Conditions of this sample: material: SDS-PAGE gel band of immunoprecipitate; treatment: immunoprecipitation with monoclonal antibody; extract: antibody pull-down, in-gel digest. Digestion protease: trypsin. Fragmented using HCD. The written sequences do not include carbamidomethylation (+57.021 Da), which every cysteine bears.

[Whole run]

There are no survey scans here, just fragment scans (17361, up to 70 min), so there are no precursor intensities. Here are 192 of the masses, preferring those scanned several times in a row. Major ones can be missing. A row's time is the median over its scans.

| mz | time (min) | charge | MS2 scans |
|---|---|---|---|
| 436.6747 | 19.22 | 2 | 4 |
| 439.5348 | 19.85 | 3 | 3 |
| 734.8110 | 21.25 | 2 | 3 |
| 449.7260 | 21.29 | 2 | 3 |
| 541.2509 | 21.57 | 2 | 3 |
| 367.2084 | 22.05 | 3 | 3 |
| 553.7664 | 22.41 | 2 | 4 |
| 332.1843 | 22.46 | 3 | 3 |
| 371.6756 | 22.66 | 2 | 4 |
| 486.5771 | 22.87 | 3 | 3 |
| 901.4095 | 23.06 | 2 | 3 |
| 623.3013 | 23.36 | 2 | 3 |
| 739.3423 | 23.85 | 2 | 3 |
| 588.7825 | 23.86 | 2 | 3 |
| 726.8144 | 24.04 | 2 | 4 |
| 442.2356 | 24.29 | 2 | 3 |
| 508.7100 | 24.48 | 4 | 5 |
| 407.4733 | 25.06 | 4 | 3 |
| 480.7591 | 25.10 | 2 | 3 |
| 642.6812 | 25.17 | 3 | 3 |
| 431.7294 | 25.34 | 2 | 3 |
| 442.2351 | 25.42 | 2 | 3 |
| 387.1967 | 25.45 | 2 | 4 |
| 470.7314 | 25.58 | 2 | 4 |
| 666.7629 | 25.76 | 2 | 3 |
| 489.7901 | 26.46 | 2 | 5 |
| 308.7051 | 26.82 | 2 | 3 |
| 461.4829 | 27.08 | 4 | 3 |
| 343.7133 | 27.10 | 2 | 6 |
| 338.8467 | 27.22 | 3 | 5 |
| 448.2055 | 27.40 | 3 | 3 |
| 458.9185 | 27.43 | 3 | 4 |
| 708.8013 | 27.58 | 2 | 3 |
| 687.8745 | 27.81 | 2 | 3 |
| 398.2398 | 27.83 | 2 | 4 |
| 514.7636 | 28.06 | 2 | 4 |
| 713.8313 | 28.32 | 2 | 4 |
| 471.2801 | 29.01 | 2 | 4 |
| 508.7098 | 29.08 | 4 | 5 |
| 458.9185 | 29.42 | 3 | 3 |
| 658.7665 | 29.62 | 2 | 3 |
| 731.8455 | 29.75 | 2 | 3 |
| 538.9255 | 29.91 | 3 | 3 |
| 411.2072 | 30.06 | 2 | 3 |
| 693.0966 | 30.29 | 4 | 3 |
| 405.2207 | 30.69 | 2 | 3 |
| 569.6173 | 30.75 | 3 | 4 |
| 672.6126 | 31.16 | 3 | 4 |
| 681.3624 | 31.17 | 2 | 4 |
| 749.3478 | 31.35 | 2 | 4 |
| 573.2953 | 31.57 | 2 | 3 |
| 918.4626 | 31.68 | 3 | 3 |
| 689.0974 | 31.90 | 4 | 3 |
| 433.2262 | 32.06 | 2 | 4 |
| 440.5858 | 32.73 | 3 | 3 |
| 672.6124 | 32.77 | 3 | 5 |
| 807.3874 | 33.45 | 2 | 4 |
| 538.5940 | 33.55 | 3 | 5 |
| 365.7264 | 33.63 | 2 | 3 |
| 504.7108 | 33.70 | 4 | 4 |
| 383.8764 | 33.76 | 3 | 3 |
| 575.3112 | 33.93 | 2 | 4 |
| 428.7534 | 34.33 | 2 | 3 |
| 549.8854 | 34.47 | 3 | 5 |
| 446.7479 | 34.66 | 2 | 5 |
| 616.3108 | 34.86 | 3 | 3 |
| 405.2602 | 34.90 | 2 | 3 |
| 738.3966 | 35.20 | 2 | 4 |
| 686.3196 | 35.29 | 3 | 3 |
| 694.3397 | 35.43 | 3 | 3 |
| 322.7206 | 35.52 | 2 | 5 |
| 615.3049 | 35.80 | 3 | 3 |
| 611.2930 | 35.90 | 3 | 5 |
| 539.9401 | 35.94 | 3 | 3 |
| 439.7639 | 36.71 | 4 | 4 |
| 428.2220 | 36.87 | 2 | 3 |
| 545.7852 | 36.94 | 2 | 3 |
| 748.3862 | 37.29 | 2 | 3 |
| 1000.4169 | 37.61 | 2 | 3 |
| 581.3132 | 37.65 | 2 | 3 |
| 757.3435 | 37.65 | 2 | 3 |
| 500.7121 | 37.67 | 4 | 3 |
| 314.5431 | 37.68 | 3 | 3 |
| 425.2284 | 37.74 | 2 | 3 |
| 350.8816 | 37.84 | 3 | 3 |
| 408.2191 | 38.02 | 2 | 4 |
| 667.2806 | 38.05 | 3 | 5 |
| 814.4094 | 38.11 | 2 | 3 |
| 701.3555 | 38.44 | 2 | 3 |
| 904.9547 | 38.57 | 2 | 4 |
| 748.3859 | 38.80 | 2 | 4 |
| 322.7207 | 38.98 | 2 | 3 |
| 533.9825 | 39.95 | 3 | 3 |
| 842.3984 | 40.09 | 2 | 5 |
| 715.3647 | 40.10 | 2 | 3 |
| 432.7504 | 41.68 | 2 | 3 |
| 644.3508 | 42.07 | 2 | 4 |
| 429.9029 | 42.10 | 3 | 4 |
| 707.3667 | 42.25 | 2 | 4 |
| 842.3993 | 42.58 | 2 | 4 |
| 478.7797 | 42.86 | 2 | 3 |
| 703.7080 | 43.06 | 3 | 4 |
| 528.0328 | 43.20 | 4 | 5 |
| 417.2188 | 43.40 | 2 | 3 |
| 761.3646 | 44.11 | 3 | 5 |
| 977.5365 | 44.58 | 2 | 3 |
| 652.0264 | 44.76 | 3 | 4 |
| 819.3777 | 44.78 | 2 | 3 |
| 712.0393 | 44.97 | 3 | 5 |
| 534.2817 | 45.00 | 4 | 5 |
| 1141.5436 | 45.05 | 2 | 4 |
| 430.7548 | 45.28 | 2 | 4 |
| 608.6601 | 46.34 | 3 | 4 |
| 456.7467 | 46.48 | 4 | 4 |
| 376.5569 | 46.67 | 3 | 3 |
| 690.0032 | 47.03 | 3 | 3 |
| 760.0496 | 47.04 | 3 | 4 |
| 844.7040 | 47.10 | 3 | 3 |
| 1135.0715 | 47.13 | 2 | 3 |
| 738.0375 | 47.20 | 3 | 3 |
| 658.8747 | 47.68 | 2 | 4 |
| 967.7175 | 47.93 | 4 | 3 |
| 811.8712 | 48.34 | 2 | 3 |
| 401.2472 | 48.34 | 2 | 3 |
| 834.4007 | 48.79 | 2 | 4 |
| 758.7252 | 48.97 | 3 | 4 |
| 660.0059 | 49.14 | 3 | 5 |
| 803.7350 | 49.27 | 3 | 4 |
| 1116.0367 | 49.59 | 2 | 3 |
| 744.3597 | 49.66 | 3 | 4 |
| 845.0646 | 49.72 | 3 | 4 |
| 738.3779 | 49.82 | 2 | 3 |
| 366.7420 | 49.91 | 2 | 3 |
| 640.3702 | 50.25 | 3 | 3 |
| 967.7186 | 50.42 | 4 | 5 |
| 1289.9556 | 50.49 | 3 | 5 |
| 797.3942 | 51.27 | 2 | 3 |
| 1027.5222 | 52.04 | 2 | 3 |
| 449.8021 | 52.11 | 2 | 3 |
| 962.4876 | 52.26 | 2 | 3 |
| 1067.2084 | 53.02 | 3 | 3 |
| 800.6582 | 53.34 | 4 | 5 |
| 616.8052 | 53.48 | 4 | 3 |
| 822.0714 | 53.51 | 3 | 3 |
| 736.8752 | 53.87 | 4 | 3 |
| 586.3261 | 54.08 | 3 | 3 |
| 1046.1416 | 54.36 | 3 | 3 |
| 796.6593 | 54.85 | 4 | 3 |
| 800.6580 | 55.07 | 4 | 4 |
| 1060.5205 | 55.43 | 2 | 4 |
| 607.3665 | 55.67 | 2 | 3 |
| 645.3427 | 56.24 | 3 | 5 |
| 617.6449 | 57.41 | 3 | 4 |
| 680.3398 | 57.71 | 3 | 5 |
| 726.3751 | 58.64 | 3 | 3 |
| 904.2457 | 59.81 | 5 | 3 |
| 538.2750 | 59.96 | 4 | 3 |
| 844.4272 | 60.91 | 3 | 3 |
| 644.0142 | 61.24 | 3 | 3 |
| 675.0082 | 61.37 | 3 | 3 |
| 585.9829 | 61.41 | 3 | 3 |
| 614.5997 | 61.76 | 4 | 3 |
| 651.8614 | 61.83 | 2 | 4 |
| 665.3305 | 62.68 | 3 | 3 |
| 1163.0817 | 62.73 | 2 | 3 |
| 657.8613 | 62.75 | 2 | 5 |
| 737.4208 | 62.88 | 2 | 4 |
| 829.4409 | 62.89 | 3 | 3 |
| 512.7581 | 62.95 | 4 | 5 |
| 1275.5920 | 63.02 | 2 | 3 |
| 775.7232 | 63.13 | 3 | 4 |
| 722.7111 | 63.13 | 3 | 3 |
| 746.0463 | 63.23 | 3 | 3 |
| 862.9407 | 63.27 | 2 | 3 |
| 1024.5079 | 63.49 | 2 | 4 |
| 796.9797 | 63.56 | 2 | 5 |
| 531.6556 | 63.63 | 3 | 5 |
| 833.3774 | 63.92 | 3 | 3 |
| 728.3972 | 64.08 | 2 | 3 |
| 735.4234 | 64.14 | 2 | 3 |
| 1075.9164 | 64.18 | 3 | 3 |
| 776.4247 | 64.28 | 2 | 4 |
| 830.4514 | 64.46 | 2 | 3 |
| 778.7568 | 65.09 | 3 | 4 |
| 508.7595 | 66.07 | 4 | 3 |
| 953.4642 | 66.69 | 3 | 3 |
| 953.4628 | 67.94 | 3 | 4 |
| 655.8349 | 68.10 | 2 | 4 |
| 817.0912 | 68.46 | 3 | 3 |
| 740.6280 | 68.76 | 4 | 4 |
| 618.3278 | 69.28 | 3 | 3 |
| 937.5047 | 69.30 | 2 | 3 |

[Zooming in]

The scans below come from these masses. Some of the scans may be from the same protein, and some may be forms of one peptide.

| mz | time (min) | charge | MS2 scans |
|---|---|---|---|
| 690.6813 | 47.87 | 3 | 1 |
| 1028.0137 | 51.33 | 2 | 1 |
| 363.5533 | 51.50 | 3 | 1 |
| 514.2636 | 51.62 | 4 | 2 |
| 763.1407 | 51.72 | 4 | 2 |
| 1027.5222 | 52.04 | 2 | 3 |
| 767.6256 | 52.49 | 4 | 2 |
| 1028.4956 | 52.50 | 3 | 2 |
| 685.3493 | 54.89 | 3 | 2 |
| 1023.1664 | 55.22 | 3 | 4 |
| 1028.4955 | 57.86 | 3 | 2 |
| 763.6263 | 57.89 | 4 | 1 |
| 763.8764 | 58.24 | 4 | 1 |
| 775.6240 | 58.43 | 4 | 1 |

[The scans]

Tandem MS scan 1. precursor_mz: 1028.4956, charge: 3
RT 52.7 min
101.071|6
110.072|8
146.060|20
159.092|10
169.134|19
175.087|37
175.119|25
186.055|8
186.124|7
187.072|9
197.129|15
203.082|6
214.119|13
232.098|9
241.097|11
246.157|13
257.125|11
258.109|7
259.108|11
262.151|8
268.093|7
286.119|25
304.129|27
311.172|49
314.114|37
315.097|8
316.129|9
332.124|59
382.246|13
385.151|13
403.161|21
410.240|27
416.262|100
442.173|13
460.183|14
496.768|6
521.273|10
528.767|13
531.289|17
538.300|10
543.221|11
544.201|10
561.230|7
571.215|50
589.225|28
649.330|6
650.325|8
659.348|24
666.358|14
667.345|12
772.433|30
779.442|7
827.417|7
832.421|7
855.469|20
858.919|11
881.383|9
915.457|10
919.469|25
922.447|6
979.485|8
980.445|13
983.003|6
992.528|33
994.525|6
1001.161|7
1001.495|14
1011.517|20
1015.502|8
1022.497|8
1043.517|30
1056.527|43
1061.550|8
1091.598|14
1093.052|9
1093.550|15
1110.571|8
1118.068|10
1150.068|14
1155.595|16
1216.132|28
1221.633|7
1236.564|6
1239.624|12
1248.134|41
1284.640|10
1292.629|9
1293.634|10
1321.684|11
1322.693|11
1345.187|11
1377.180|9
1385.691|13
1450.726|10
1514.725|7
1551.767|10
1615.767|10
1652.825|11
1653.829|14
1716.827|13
What it could be:
  W[+15.9949]EAGEPVNVGAQLTTETEVHM[+15.9949]LQDGIAR - leaning
  EW[+15.9949]AGEPVNVGAQLTTETEVHM[+15.9949]LQDGIAR - doubtful
The peaks leave doubt about the order of one residue pair.
Assignments for the first candidate: {"101.071": "imm(Q)", "110.072": "imm(H)", "159.092": "imm(W)", "169.134": "int. PV-CO", "175.087": "a1", "175.119": "y1", "186.124": "int. VN-CO", "187.072": "int. GE", "197.129": "int. PV", "214.119": "int. VN", "246.157": "y2", "257.125": "int. GAQ", "258.109": "int. EAG", "304.129": "a2", "311.172": "int. PVN", "314.114": "b2-H2O", "332.124": "b2", "385.151": "b3-H2O", "403.161": "b3", "410.240": "int. PVNV", "416.262": "y4", "442.173": "b4-H2O", "460.183": "b4", "496.768": "y9-CH4SO++", "528.767": "y9++", "531.289": "y5", "538.300": "int. PVNVGA", "561.230": "a5", "571.215": "b5-H2O", "589.225": "b5", "659.348": "y6", "772.433": "y7", "855.469": "y8-CH4SO", "858.919": "y15++", "881.383": "b8-H2O", "915.457": "y16++", "919.469": "y8", "979.485": "y17++", "980.445": "b9-H2O", "992.528": "y9-CH4SO", "1011.517": "y19-CH4SO++", "1022.497": "prec-H2O+++", "1043.517": "y19++", "1056.527": "y9", "1091.598": "y10-CH4SO", "1093.052": "y20++", "1093.550": "y20++ iso1", "1118.068": "y21-CH4SO++", "1150.068": "y21++", "1155.595": "y10", "1216.132": "y23-CH4SO++", "1236.564": "b12-H2O", "1239.624": "y23-NH3++", "1248.134": "y23++", "1284.640": "y11", "1321.684": "y12-CH4SO", "1322.693": "y12-CH4SO iso1", "1385.691": "y12", "1450.726": "y13-CH4SO", "1514.725": "y13", "1615.767": "y14", "1652.825": "y15-CH4SO", "1653.829": "y15-CH4SO iso1", "1716.827": "y15"}

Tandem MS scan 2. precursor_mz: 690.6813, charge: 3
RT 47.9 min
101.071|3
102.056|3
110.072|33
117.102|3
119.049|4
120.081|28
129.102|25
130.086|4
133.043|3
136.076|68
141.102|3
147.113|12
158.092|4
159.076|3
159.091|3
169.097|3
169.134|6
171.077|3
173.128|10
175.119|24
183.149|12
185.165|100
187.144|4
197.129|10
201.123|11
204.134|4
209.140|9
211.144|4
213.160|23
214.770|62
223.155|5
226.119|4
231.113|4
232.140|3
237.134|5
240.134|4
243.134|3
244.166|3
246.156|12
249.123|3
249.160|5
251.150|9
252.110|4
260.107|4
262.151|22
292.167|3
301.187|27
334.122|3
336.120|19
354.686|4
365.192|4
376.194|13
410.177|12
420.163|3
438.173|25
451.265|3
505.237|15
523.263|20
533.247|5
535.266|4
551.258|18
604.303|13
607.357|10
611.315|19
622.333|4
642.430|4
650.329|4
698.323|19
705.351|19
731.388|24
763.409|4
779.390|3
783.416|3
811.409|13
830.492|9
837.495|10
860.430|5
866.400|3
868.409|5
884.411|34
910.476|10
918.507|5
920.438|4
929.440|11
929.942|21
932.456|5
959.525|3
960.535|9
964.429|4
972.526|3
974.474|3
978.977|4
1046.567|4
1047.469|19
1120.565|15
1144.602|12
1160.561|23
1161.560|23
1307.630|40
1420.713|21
What it could be: none found

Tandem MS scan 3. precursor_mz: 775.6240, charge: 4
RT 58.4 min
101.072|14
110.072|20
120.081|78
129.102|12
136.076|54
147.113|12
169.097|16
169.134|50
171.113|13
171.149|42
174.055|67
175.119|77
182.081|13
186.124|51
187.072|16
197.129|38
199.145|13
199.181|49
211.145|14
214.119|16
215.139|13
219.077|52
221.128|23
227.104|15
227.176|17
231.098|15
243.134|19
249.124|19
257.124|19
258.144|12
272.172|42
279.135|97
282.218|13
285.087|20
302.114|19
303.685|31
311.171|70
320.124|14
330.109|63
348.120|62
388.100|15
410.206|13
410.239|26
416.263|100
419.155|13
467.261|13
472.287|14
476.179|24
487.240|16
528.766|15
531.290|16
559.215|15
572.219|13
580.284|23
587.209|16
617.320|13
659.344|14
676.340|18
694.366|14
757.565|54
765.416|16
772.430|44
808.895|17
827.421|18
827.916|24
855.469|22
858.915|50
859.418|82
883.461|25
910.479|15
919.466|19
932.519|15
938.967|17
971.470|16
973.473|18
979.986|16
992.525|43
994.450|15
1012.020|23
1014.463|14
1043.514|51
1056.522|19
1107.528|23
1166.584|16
What it could be:
  W[+31.9898]EAGEPVNVGAQLTTETEVHM[+15.9949]LQDGIAR - tentative
Assignments: {"101.072": "imm(Q)", "110.072": "imm(H)", "175.119": "y1", "257.124": "int. GAQ", "311.171": "int. PVN", "320.124": "a2", "330.109": "b2-H2O", "348.120": "b2", "410.239": "int. PVNV", "416.263": "y4", "419.155": "b3", "467.261": "int. PVNVG", "476.179": "b4", "528.766": "y9++", "531.290": "y5", "587.209": "b5-H2O", "659.344": "y6", "772.430": "y7", "855.469": "y8-CH4SO", "858.915": "y15++", "859.418": "y15++ iso1", "919.466": "y8", "992.525": "y9-CH4SO", "1014.463": "b9", "1043.514": "y19++", "1056.522": "y9"}

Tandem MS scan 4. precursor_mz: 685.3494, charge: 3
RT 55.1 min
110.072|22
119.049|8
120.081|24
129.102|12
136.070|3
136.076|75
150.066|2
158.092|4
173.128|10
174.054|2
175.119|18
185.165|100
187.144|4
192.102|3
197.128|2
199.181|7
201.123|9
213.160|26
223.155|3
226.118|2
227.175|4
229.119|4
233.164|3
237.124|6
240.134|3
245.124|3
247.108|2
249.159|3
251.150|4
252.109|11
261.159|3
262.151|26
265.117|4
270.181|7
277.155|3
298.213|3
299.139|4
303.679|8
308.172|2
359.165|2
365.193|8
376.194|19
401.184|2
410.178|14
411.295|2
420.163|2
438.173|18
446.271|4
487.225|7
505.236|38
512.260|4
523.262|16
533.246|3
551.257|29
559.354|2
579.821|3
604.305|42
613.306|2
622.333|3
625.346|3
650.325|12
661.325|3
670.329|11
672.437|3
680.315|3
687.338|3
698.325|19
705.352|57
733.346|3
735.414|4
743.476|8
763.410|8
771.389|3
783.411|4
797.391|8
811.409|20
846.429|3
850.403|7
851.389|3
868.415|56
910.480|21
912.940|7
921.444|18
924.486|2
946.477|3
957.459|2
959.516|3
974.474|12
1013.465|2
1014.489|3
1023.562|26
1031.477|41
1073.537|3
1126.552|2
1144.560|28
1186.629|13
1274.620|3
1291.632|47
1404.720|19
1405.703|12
What it could be:
  LVGEGGHLFLYYTVENSR - confident
Assignments: {"110.072": "imm(H)", "120.081": "imm(F)", "136.076": "imm(Y)", "158.092": "y1-NH3", "173.128": "int. TV-CO", "175.119": "y1", "185.165": "a2", "201.123": "int. TV", "213.160": "b2", "223.155": "int. HL-CO", "229.119": "int. VE", "233.164": "int. LF-CO", "237.124": "int. YT-CO", "245.124": "y2-NH3", "247.108": "int. YT-H2O", "249.159": "int. LY-CO", "251.150": "int. HL", "252.109": "int. GGH", "261.159": "int. LF", "262.151": "y2", "265.117": "int. YT", "270.181": "b3", "277.155": "int. LY", "308.172": "int. GHL", "359.165": "y3-NH3", "365.193": "int. GGHL", "376.194": "y3", "487.225": "y4-H2O", "505.236": "y4", "604.305": "y5", "622.333": "a7", "650.325": "b7", "687.338": "y6-H2O", "705.352": "y6", "735.414": "a8", "763.410": "b8", "771.389": "y12++", "850.403": "y7-H2O", "851.389": "y7-NH3", "868.415": "y7", "910.480": "b9", "912.940": "y16-NH3++", "921.444": "y16++", "1013.465": "y8-H2O", "1023.562": "b10", "1031.477": "y8", "1126.552": "y9-H2O", "1144.560": "y9", "1186.629": "b11", "1291.632": "y10", "1404.720": "y11"}

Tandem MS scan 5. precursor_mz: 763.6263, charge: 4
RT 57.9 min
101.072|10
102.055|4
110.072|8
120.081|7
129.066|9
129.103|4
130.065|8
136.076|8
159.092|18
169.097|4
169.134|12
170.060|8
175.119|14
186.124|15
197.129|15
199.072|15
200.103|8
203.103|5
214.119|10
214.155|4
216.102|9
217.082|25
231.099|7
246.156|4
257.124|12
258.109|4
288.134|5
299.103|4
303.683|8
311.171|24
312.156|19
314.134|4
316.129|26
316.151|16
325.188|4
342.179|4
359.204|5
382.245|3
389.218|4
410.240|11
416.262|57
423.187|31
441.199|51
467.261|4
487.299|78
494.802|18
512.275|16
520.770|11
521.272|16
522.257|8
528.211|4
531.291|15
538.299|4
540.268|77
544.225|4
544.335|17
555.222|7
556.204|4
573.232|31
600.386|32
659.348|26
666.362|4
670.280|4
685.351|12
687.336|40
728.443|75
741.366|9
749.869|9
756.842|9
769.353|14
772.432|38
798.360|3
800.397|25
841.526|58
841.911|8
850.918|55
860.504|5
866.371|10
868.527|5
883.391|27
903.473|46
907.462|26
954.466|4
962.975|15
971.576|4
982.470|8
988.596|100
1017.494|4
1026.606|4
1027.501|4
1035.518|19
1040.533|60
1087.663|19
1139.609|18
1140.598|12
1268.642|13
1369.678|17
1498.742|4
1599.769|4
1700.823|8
What it could be:
  WEAGEPVNVGAQLTTETEVHMLQDGIAR - confident
Assignments: {"101.072": "imm(Q)", "102.055": "imm(E)", "110.072": "imm(H)", "159.092": "imm(W)", "175.119": "y1", "246.156": "y2", "257.124": "int. GAQ", "258.109": "int. EAG", "288.134": "a2", "311.171": "int. PVN", "316.129": "b2", "342.179": "int. NVGA", "410.240": "int. PVNV", "416.262": "y4", "467.261": "int. PVNVG", "520.770": "y9++", "531.291": "y5", "538.299": "int. PVNVGA", "555.222": "b5-H2O", "573.232": "b5", "659.348": "y6", "670.280": "b6", "685.351": "y12++", "749.869": "y13++", "769.353": "b7", "772.432": "y7", "800.397": "y14++", "841.911": "y15-H2O++", "850.918": "y15++", "866.371": "b8-NH3", "883.391": "b8", "903.473": "y8", "907.462": "y16++", "954.466": "a9", "962.975": "y17-NH3++", "982.470": "b9", "1035.518": "y19++", "1040.533": "y9", "1139.609": "y10", "1268.642": "y11", "1369.678": "y12", "1498.742": "y13", "1599.769": "y14", "1700.823": "y15"}

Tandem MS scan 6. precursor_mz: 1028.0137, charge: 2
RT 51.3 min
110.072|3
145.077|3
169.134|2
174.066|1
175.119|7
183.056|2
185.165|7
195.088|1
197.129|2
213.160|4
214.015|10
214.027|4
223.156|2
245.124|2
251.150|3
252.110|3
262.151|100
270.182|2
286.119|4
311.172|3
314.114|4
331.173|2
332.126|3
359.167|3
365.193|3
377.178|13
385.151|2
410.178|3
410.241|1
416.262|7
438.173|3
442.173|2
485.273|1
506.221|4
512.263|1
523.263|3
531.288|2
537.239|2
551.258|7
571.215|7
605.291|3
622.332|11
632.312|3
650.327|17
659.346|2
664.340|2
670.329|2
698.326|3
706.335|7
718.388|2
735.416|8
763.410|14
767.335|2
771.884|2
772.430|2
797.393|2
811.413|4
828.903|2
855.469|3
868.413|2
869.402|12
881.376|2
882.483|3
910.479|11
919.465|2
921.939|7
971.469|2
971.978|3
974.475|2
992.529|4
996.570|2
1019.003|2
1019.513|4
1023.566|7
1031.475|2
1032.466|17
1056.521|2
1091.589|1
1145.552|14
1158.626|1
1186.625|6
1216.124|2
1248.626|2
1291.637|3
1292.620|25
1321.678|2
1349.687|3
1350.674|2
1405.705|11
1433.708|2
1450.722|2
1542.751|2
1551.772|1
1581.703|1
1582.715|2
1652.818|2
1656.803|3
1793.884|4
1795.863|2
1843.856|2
Against scan 4, the neutral mass is about 0.99 Da heavier. Recurring here: that scan's b3, b7, b8, b9, b10, b11, y1 and y2. Moved by the same mass: that scan's y3 to 377.178, y4 to 506.221, y5 to 605.291, y6 to 706.335, y7 to 869.402.
What it could be:
  LVGEGGHLFLYYTVEN[+0.9840]SR - confident
Assignments: {"110.072": "imm(H)", "175.119": "y1", "185.165": "a2", "195.088": "int. GH", "213.160": "b2", "223.156": "int. HL-CO", "245.124": "y2-NH3", "251.150": "int. HL", "252.110": "int. GGH", "262.151": "y2", "270.182": "b3", "359.167": "y3-H2O", "365.193": "int. GGHL", "377.178": "y3", "506.221": "y4", "605.291": "y5", "622.332": "a7", "632.312": "b7-H2O", "650.327": "b7", "706.335": "y6", "735.416": "a8", "763.410": "b8", "771.884": "y12++", "828.903": "y14++", "869.402": "y7", "882.483": "a9", "910.479": "b9", "921.939": "y16++", "971.469": "y17++", "971.978": "y17++ iso1", "1019.003": "prec-H2O++", "1019.513": "prec-H2O++ iso1", "1023.566": "b10", "1032.466": "y8", "1145.552": "y9", "1158.626": "a11", "1186.625": "b11", "1292.620": "y10", "1349.687": "b12", "1405.705": "y11", "1542.751": "y12", "1656.803": "y14", "1793.884": "b16"}

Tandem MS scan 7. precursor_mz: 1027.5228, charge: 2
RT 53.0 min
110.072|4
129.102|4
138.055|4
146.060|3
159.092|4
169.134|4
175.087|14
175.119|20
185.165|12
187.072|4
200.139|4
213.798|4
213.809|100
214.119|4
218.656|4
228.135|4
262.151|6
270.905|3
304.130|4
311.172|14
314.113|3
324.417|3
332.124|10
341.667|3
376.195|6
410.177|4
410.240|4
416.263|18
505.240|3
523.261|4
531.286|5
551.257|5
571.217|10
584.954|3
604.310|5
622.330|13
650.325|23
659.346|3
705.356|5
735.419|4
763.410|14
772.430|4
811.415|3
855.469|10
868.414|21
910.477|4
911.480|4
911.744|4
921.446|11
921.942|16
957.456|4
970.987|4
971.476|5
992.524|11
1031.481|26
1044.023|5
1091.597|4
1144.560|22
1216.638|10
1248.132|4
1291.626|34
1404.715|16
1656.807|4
The same neutral mass as scan 4, at another charge, but 2 min earlier. Shared peaks include that scan's y5, y6, y7, y8, y9, y10, y11 and y16++.
What it could be:
  LVGEGGHLFLYYTVENSR - confident
Assignments: {"110.072": "imm(H)", "175.119": "y1", "185.165": "a2", "262.151": "y2", "376.195": "y3", "505.240": "y4", "604.310": "y5", "622.330": "a7", "650.325": "b7", "705.356": "y6", "735.419": "a8", "763.410": "b8", "868.414": "y7", "910.477": "b9", "911.480": "b9 iso1", "921.446": "y16++", "921.942": "y16++ iso1", "970.987": "y17++", "1031.481": "y8", "1144.560": "y9", "1291.626": "y10", "1404.715": "y11"}

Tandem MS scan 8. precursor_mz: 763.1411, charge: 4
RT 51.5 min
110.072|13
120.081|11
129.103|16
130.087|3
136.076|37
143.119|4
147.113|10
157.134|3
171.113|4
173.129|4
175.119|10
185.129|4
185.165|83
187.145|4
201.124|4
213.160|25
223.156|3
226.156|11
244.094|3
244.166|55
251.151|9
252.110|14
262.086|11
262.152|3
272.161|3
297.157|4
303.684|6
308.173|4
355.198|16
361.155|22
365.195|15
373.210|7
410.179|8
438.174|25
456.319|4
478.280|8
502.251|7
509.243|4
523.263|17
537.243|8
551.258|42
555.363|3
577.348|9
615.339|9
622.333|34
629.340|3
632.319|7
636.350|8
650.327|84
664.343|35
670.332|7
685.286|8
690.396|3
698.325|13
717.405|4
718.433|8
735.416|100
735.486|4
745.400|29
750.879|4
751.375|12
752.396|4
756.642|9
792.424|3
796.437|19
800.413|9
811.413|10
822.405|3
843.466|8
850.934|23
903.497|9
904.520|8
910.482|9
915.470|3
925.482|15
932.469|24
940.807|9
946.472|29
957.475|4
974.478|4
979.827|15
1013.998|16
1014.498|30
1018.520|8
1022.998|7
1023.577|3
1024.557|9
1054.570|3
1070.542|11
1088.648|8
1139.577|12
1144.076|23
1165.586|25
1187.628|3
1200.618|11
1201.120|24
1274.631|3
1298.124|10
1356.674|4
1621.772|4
Relative to scan 4, this peptide measures about 995.51 Da heavier. Shared peaks include scan 4's b2, b7 and b9.
What it could be:
  LVGEGGHLFLYYTVENSRVYHLEEPK - confident
Assignments: {"110.072": "imm(H)", "120.081": "imm(F)", "129.103": "y1-H2O", "130.087": "y1-NH3", "136.076": "imm(Y)", "147.113": "y1", "173.129": "int. TV-CO", "185.165": "a2", "201.124": "int. TV", "213.160": "b2", "223.156": "int. HL-CO", "226.156": "y2-H2O", "244.094": "int. EN", "244.166": "y2", "251.151": "int. HL", "252.110": "int. GGH", "308.173": "y5++", "355.198": "y3-H2O", "365.195": "int. GGHL", "373.210": "y3", "502.251": "y4", "615.339": "y5", "622.333": "a7", "629.340": "y10++", "632.319": "b7-H2O", "650.327": "b7", "745.400": "b8-H2O", "750.879": "y12++", "752.396": "y6", "800.413": "y13++", "850.934": "y14++", "910.482": "b9", "932.469": "y15++", "946.472": "y24+++", "1013.998": "y16++", "1014.498": "y16++ iso1", "1018.520": "b18++", "1070.542": "y17++", "1144.076": "y18++", "1200.618": "y19++", "1201.120": "y19++ iso1"}

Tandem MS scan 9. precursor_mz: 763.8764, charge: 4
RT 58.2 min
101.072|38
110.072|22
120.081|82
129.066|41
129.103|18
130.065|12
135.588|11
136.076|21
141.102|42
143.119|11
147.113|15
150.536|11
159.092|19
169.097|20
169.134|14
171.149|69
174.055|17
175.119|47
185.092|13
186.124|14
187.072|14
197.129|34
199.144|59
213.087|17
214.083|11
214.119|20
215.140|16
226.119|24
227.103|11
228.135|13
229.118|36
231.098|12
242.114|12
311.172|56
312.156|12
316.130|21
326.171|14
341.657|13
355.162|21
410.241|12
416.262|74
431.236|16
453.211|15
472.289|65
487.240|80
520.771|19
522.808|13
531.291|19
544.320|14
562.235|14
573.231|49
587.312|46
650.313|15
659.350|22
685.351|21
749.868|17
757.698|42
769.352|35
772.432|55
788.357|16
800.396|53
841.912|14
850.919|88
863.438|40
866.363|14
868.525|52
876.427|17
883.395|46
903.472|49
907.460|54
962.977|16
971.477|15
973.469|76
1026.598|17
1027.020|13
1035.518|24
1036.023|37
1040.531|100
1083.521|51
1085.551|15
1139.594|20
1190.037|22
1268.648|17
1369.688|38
What it could be:
  WEAGEPVNVGAQLTTETEVHMLQDGIAR via the M+1 peak - confident
Assignments: {"101.072": "imm(Q)", "110.072": "imm(H)", "159.092": "imm(W)", "175.119": "y1", "228.135": "int. VGA", "311.172": "int. PVN", "316.130": "b2", "326.171": "int. EPV", "355.162": "int. AGEP", "410.241": "int. PVNV", "416.262": "y4", "520.771": "y9++", "531.291": "y5", "573.231": "b5", "659.350": "y6", "685.351": "y12++", "749.868": "y13++", "769.352": "b7", "772.432": "y7", "800.396": "y14++", "841.912": "y15-H2O++", "850.919": "y15++", "866.363": "b8-NH3", "883.395": "b8", "903.472": "y8", "907.460": "y16++", "962.977": "y17-NH3++", "1035.518": "y19++", "1036.023": "y19++ iso1", "1040.531": "y9", "1139.594": "y10", "1268.648": "y11", "1369.688": "y12"}

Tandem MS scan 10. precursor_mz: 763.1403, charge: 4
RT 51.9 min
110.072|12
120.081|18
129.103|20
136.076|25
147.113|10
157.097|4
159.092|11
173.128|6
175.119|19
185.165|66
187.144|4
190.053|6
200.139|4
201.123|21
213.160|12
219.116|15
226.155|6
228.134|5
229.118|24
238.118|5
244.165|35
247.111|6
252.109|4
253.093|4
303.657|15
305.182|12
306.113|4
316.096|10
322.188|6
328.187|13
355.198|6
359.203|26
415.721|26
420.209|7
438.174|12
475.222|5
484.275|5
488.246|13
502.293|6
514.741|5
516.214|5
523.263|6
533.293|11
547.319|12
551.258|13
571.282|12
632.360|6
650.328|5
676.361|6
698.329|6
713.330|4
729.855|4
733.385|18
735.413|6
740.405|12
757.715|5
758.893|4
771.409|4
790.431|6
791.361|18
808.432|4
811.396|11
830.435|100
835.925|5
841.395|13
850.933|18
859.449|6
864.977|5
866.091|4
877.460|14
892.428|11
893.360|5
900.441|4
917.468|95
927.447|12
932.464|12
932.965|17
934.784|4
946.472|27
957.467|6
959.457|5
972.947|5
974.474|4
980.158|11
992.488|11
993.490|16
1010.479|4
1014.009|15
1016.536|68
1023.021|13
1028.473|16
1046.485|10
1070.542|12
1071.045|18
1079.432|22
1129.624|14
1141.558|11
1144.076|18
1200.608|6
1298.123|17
The same precursor as scan 8 and at about the same time. Recurring here: scan 8's y2, y14++, y15++, y16++, y17++, y18++, y19++ and y24+++.
What it could be:
  LVGEGGHLFLYYTVENSRVYHLEEPK - fairly confident
Assignments: {"110.072": "imm(H)", "120.081": "imm(F)", "129.103": "y1-H2O", "136.076": "imm(Y)", "147.113": "y1", "185.165": "a2", "213.160": "b2", "226.155": "y2-H2O", "244.165": "y2", "252.109": "int. GGH", "355.198": "y3-H2O", "650.328": "b7", "758.893": "prec-NH3++++", "850.933": "y14++", "927.447": "y23+++", "932.464": "y15++", "932.965": "y15++ iso1", "946.472": "y24+++", "1014.009": "y16++", "1070.542": "y17++", "1071.045": "y17++ iso1", "1144.076": "y18++", "1200.608": "y19++"}

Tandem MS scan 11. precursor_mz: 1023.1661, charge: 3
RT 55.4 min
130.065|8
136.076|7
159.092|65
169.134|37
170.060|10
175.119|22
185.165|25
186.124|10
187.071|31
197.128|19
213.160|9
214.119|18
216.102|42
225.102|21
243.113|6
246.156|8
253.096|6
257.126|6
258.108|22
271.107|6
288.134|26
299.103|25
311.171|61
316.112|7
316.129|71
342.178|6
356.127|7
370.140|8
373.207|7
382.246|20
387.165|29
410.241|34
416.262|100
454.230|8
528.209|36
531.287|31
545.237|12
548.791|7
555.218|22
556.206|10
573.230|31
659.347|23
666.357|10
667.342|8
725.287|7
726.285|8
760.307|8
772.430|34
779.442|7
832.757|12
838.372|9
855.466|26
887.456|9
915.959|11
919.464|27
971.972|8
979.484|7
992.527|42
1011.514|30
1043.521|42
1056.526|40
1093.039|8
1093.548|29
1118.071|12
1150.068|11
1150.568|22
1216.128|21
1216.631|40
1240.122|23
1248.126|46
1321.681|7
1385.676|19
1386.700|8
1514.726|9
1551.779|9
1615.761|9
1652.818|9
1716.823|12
Against scan 5, this peptide measures about 16.00 Da heavier. Shared peaks include scan 5's b2, b5, y1, y2, y4, y5, y6 and y7. Shifted by that mass: that scan's y8 to 919.464, y9 to 1056.526, y12 to 1385.676, y13 to 1514.726, y14 to 1615.761.
What it could be:
  WEAGEPVNVGAQLTTETEVHM[+15.9949]LQDGIAR - confident
Assignments: {"159.092": "imm(W)", "169.134": "int. PV-CO", "175.119": "y1", "186.124": "int. VN-CO", "187.071": "int. GE", "197.128": "int. PV", "214.119": "int. VN", "246.156": "y2", "257.126": "int. GAQ", "258.108": "int. EAG", "288.134": "a2", "311.171": "int. PVN", "316.129": "b2", "342.178": "int. NVGA", "387.165": "b3", "410.241": "int. PVNV", "416.262": "y4", "531.287": "y5", "545.237": "a5", "555.218": "b5-H2O", "573.230": "b5", "659.347": "y6", "772.430": "y7", "855.466": "y8-CH4SO", "919.464": "y8", "979.484": "y17++", "992.527": "y9-CH4SO", "1011.514": "y19-CH4SO++", "1043.521": "y19++", "1056.526": "y9", "1093.039": "y20++", "1118.071": "y21-CH4SO++", "1150.068": "y21++", "1150.568": "y21++ iso1", "1216.128": "y23-CH4SO++", "1216.631": "y23-CH4SO++ iso1", "1248.126": "y23++", "1321.681": "y12-CH4SO", "1385.676": "y12", "1514.726": "y13", "1551.779": "y14-CH4SO", "1615.761": "y14", "1652.818": "y15-CH4SO", "1716.823": "y15"}

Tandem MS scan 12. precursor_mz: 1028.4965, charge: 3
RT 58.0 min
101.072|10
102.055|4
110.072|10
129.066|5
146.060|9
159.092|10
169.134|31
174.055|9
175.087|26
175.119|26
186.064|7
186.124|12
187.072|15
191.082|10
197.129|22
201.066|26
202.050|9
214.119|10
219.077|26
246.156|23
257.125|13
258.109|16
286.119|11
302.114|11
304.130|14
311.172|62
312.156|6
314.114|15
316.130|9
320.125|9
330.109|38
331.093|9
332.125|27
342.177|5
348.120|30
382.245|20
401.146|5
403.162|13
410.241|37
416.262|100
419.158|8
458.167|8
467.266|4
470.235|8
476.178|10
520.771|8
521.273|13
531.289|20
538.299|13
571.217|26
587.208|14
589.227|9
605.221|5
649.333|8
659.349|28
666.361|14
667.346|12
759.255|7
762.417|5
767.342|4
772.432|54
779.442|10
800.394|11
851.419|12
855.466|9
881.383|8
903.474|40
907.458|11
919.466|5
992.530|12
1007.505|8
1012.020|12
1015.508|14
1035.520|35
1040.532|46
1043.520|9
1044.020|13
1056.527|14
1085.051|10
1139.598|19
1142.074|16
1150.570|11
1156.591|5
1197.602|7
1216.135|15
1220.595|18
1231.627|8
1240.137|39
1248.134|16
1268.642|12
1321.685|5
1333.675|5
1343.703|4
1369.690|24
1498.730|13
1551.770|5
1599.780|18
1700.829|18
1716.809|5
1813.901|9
Relative to scan 5, the neutral mass is about 31.99 Da heavier. Recurring here: that scan's y11, y12, y13, y14, y14++, y15, y16++ and y19++. Moved by the same mass: that scan's b2 to 348.120, b5 to 605.221.
What it could be:
  W[+31.9898]EAGEPVNVGAQLTTETEVHMLQDGIAR - fairly confident
Assignments: {"101.072": "imm(Q)", "102.055": "imm(E)", "110.072": "imm(H)", "129.066": "int. AG", "159.092": "imm(W)", "169.134": "int. PV-CO", "175.119": "y1", "186.124": "int. VN-CO", "187.072": "int. GE", "191.082": "a1", "197.129": "int. PV", "214.119": "int. VN", "246.156": "y2", "257.125": "int. GAQ", "258.109": "int. EAG", "311.172": "int. PVN", "320.125": "a2", "330.109": "b2-H2O", "342.177": "int. NVGA", "348.120": "b2", "401.146": "b3-H2O", "410.241": "int. PVNV", "416.262": "y4", "419.158": "b3", "458.167": "b4-H2O", "476.178": "b4", "520.771": "y9++", "531.289": "y5", "538.299": "int. PVNVGA", "587.208": "b5-H2O", "605.221": "b5", "659.349": "y6", "772.432": "y7", "800.394": "y14++", "903.474": "y8", "907.458": "y16++", "1035.520": "y19++", "1040.532": "y9", "1085.051": "y20++", "1139.598": "y10", "1142.074": "y21++", "1231.627": "y23-NH3++", "1240.137": "y23++", "1268.642": "y11", "1369.690": "y12", "1498.730": "y13", "1599.780": "y14", "1700.829": "y15", "1813.901": "y16"}

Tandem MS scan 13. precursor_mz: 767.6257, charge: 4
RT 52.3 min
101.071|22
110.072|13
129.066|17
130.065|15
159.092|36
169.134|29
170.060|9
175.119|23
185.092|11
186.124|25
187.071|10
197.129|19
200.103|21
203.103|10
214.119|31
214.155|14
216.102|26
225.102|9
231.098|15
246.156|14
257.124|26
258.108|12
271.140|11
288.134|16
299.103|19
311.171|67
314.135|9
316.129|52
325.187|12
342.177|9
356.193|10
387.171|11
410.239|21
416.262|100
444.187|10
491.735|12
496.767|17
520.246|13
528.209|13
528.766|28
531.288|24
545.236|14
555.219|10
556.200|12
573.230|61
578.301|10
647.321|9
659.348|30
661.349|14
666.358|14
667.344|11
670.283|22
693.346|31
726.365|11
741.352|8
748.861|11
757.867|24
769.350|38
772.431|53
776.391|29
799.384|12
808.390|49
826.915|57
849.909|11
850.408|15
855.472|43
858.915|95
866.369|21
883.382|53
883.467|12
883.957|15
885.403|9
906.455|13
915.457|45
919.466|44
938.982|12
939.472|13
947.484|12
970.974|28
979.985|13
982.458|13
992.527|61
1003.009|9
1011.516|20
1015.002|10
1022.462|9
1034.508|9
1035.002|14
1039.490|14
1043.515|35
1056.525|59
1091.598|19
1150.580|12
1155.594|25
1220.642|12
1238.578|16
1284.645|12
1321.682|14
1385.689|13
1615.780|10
The same neutral mass as scan 11, in a different charge state, but 3 min earlier. The peaks in common include scan 11's y5, y6, y7, y8, y9, y12, y14 and y19++.
What it could be:
  WEAGEPVNVGAQLTTETEVHM[+15.9949]LQDGIAR - confident
Assignments: {"101.071": "imm(Q)", "110.072": "imm(H)", "129.066": "int. AG", "159.092": "imm(W)", "169.134": "int. PV-CO", "175.119": "y1", "185.092": "int. TT-H2O", "186.124": "int. VN-CO", "187.071": "int. GE", "197.129": "int. PV", "200.103": "int. AQ", "203.103": "int. TT", "214.119": "int. VN", "231.098": "int. TE", "246.156": "y2", "257.124": "int. GAQ", "258.108": "int. EAG", "271.140": "int. NVG", "288.134": "a2", "311.171": "int. PVN", "316.129": "b2", "342.177": "int. NVGA", "356.193": "int. VGAQ", "387.171": "b3", "410.239": "int. PVNV", "416.262": "y4", "444.187": "b4", "496.767": "y9-CH4SO++", "528.766": "y9++", "531.288": "y5", "545.236": "a5", "555.219": "b5-H2O", "573.230": "b5", "578.301": "y10++", "659.348": "y6", "661.349": "y12-CH4SO++", "670.283": "b6", "693.346": "y12++", "741.352": "a7", "748.861": "y13-H2O++", "757.867": "y13++", "769.350": "b7", "772.431": "y7", "776.391": "y14-CH4SO++", "799.384": "y14-H2O++", "808.390": "y14++", "826.915": "y15-CH4SO++", "849.909": "y15-H2O++", "850.408": "y15-NH3++", "855.472": "y8-CH4SO", "858.915": "y15++", "866.369": "b8-NH3", "906.455": "y16-H2O++", "915.457": "y16++", "919.466": "y8", "970.974": "y17-NH3++", "982.458": "b9", "992.527": "y9-CH4SO", "1011.516": "y19-CH4SO++", "1015.002": "y18++", "1022.462": "b10-NH3", "1034.508": "y19-H2O++", "1035.002": "y19-NH3++", "1039.490": "b10", "1043.515": "y19++", "1056.525": "y9", "1091.598": "y10-CH4SO", "1155.594": "y10", "1220.642": "y11-CH4SO", "1238.578": "b12", "1284.645": "y11", "1321.682": "y12-CH4SO", "1385.689": "y12", "1615.780": "y14"}

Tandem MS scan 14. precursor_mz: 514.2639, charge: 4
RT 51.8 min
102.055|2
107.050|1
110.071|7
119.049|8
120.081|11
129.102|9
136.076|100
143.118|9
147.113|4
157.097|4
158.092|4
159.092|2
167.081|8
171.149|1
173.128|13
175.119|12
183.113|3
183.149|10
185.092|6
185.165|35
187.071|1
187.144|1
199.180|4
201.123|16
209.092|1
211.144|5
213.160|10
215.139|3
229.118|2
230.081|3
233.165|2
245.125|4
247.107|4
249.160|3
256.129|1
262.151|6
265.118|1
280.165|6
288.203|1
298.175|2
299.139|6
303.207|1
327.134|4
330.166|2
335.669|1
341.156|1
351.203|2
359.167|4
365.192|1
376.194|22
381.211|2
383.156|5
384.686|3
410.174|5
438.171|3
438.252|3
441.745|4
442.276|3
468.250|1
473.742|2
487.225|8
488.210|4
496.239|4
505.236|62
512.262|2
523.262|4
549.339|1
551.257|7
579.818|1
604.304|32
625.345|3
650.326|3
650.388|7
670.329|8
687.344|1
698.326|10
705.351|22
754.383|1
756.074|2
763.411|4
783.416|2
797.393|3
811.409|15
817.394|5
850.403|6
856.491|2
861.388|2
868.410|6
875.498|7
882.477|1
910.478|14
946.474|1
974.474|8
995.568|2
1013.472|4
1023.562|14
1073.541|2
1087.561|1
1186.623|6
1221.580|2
The same neutral mass as scan 4, in a different charge state, but 3 min earlier. The peaks in common include that scan's b11, y1, y2, y3, y4, y5, y6 and y7.
What it could be:
  LVGEGGHLFLYYTVENSR - confident
Assignments: {"102.055": "imm(E)", "110.071": "imm(H)", "120.081": "imm(F)", "129.102": "int. VG-CO", "136.076": "imm(Y)", "157.097": "int. VG", "158.092": "y1-NH3", "173.128": "int. TV-CO", "175.119": "y1", "183.113": "int. TV-H2O", "185.165": "a2", "187.071": "int. GE", "201.123": "int. TV", "213.160": "b2", "229.118": "int. VE", "245.125": "y2-NH3", "247.107": "int. YT-H2O", "262.151": "y2", "265.118": "int. YT", "299.139": "int. YY-CO", "327.134": "int. YY", "330.166": "int. TVE", "359.167": "y3-NH3", "365.192": "int. GGHL", "376.194": "y3", "381.211": "b4-H2O", "487.225": "y4-H2O", "488.210": "y4-NH3", "505.236": "y4", "604.304": "y5", "650.326": "b7", "687.344": "y6-H2O", "705.351": "y6", "763.411": "b8", "850.403": "y7-H2O", "868.410": "y7", "882.477": "a9", "910.478": "b9", "995.568": "a10", "1013.472": "y8-H2O", "1023.562": "b10", "1186.623": "b11"}

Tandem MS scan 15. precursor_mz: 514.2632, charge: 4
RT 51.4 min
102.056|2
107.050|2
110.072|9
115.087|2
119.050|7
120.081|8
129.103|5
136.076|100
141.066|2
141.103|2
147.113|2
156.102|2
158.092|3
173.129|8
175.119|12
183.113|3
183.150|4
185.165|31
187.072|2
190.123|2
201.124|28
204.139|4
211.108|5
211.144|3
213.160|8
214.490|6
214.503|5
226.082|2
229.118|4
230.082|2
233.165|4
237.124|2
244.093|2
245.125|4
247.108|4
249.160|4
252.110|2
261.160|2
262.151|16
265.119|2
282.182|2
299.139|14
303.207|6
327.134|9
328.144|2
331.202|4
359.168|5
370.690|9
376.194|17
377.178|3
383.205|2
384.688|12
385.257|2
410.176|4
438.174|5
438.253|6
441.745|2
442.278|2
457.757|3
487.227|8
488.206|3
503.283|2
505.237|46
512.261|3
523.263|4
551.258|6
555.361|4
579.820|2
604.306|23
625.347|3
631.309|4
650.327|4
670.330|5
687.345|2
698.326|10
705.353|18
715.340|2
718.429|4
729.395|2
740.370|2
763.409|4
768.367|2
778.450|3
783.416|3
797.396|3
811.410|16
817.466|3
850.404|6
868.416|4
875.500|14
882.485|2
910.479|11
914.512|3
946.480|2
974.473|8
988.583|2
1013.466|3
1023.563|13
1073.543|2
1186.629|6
Same neutral mass as scan 4, at another charge, but 4 min earlier. Shared peaks include that scan's b11, y1, y2, y3, y4, y5, y6 and y7.
What it could be:
  LVGEGGHLFLYYTVENSR - confident
Assignments: {"102.056": "imm(E)", "110.072": "imm(H)", "120.081": "imm(F)", "136.076": "imm(Y)", "158.092": "y1-NH3", "173.129": "int. TV-CO", "175.119": "y1", "183.113": "int. TV-H2O", "185.165": "a2", "187.072": "int. GE", "201.124": "int. TV", "211.108": "int. VE-H2O", "213.160": "b2", "226.082": "int. EN-H2O", "229.118": "int. VE", "233.165": "int. LF-CO", "237.124": "int. YT-CO", "244.093": "int. EN", "245.125": "y2-NH3", "247.108": "int. YT-H2O", "252.110": "int. GGH", "261.160": "int. LF", "262.151": "y2", "265.119": "int. YT", "299.139": "int. YY-CO", "327.134": "int. YY", "359.168": "y3-NH3", "376.194": "y3", "487.227": "y4-H2O", "488.206": "y4-NH3", "503.283": "b10-H2O++", "505.237": "y4", "604.306": "y5", "650.327": "b7", "687.345": "y6-H2O", "705.353": "y6", "763.409": "b8", "850.404": "y7-H2O", "868.416": "y7", "882.485": "a9", "910.479": "b9", "1013.466": "y8-H2O", "1023.563": "b10", "1186.629": "b11"}

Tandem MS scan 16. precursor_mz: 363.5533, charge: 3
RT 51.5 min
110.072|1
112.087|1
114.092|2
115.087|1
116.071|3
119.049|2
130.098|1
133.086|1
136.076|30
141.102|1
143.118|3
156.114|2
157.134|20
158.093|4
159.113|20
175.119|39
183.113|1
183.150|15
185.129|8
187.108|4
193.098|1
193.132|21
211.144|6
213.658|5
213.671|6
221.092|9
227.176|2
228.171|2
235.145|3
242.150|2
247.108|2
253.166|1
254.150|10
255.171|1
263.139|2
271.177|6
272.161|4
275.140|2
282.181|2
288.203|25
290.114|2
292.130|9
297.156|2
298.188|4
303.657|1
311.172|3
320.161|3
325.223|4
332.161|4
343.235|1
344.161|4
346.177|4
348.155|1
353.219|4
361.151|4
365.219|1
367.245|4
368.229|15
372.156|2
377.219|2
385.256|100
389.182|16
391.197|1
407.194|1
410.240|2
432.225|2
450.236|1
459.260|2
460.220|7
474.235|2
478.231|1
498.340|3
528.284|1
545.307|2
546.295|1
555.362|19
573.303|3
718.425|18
What it could be:
  ALSVYGLPIR - confident
Assignments: {"112.087": "imm(R-NH3)", "136.076": "imm(Y)", "157.134": "a2", "158.093": "y1-NH3", "159.113": "int. SV-CO", "175.119": "y1", "183.150": "int. LP-CO", "185.129": "b2", "187.108": "int. SV", "193.098": "int. YG-CO", "193.132": "y3++", "211.144": "int. LP", "221.092": "int. YG", "235.145": "int. VY-CO", "254.150": "b3-H2O", "263.139": "int. VY", "271.177": "y2-NH3", "272.161": "b3", "288.203": "y2", "320.161": "int. VYG", "353.219": "b4-H2O", "367.245": "y3-H2O", "368.229": "y3-NH3", "385.256": "y3", "407.194": "int. SVYG", "498.340": "y4", "555.362": "y5", "573.303": "b6-H2O", "718.425": "y6"}

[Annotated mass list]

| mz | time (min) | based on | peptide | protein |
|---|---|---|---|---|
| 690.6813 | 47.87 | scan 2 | no label | - |
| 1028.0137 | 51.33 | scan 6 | LVGEGGHLFLYYTVEN[+0.9840]SR | RIOX1 |
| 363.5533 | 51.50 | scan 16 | ALSVYGLPIR | RIOX1 |
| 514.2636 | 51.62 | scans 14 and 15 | LVGEGGHLFLYYTVENSR | RIOX1 |
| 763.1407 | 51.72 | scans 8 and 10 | LVGEGGHLFLYYTVENSRVYHLEEPK | RIOX1 |
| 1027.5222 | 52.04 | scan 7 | LVGEGGHLFLYYTVENSR | RIOX1 |
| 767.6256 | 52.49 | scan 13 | WEAGEPVNVGAQLTTETEVHM[+15.9949]LQDGIAR | RIOX1 |
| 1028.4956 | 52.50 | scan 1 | W[+15.9949]EAGEPVNVGAQLTTETEVHM[+15.9949]LQDGIAR (uncertain) | RIOX1, if the peptide is right |
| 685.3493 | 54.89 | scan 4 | LVGEGGHLFLYYTVENSR | RIOX1 |
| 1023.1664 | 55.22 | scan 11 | WEAGEPVNVGAQLTTETEVHM[+15.9949]LQDGIAR | RIOX1 |
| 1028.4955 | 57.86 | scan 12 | W[+31.9898]EAGEPVNVGAQLTTETEVHMLQDGIAR | RIOX1 |
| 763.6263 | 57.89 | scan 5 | WEAGEPVNVGAQLTTETEVHMLQDGIAR | RIOX1 |
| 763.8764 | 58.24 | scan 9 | WEAGEPVNVGAQLTTETEVHMLQDGIAR via the M+1 peak | RIOX1 |
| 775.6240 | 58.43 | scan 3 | W[+31.9898]EAGEPVNVGAQLTTETEVHM[+15.9949]LQDGIAR (only a guess) | RIOX1, if the peptide is right |

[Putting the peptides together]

- Scans 4, 5, 6, 7, 8, 9, 10, 11, 12, 13, 14, 15 and 16: 4 peptides of Ribosomal oxygenase 1 (RIOX1, Q9H6W3, Homo sapiens). These scans cover residues 520-583 of its 641 residues. Scans 1 and 3 may belong here too.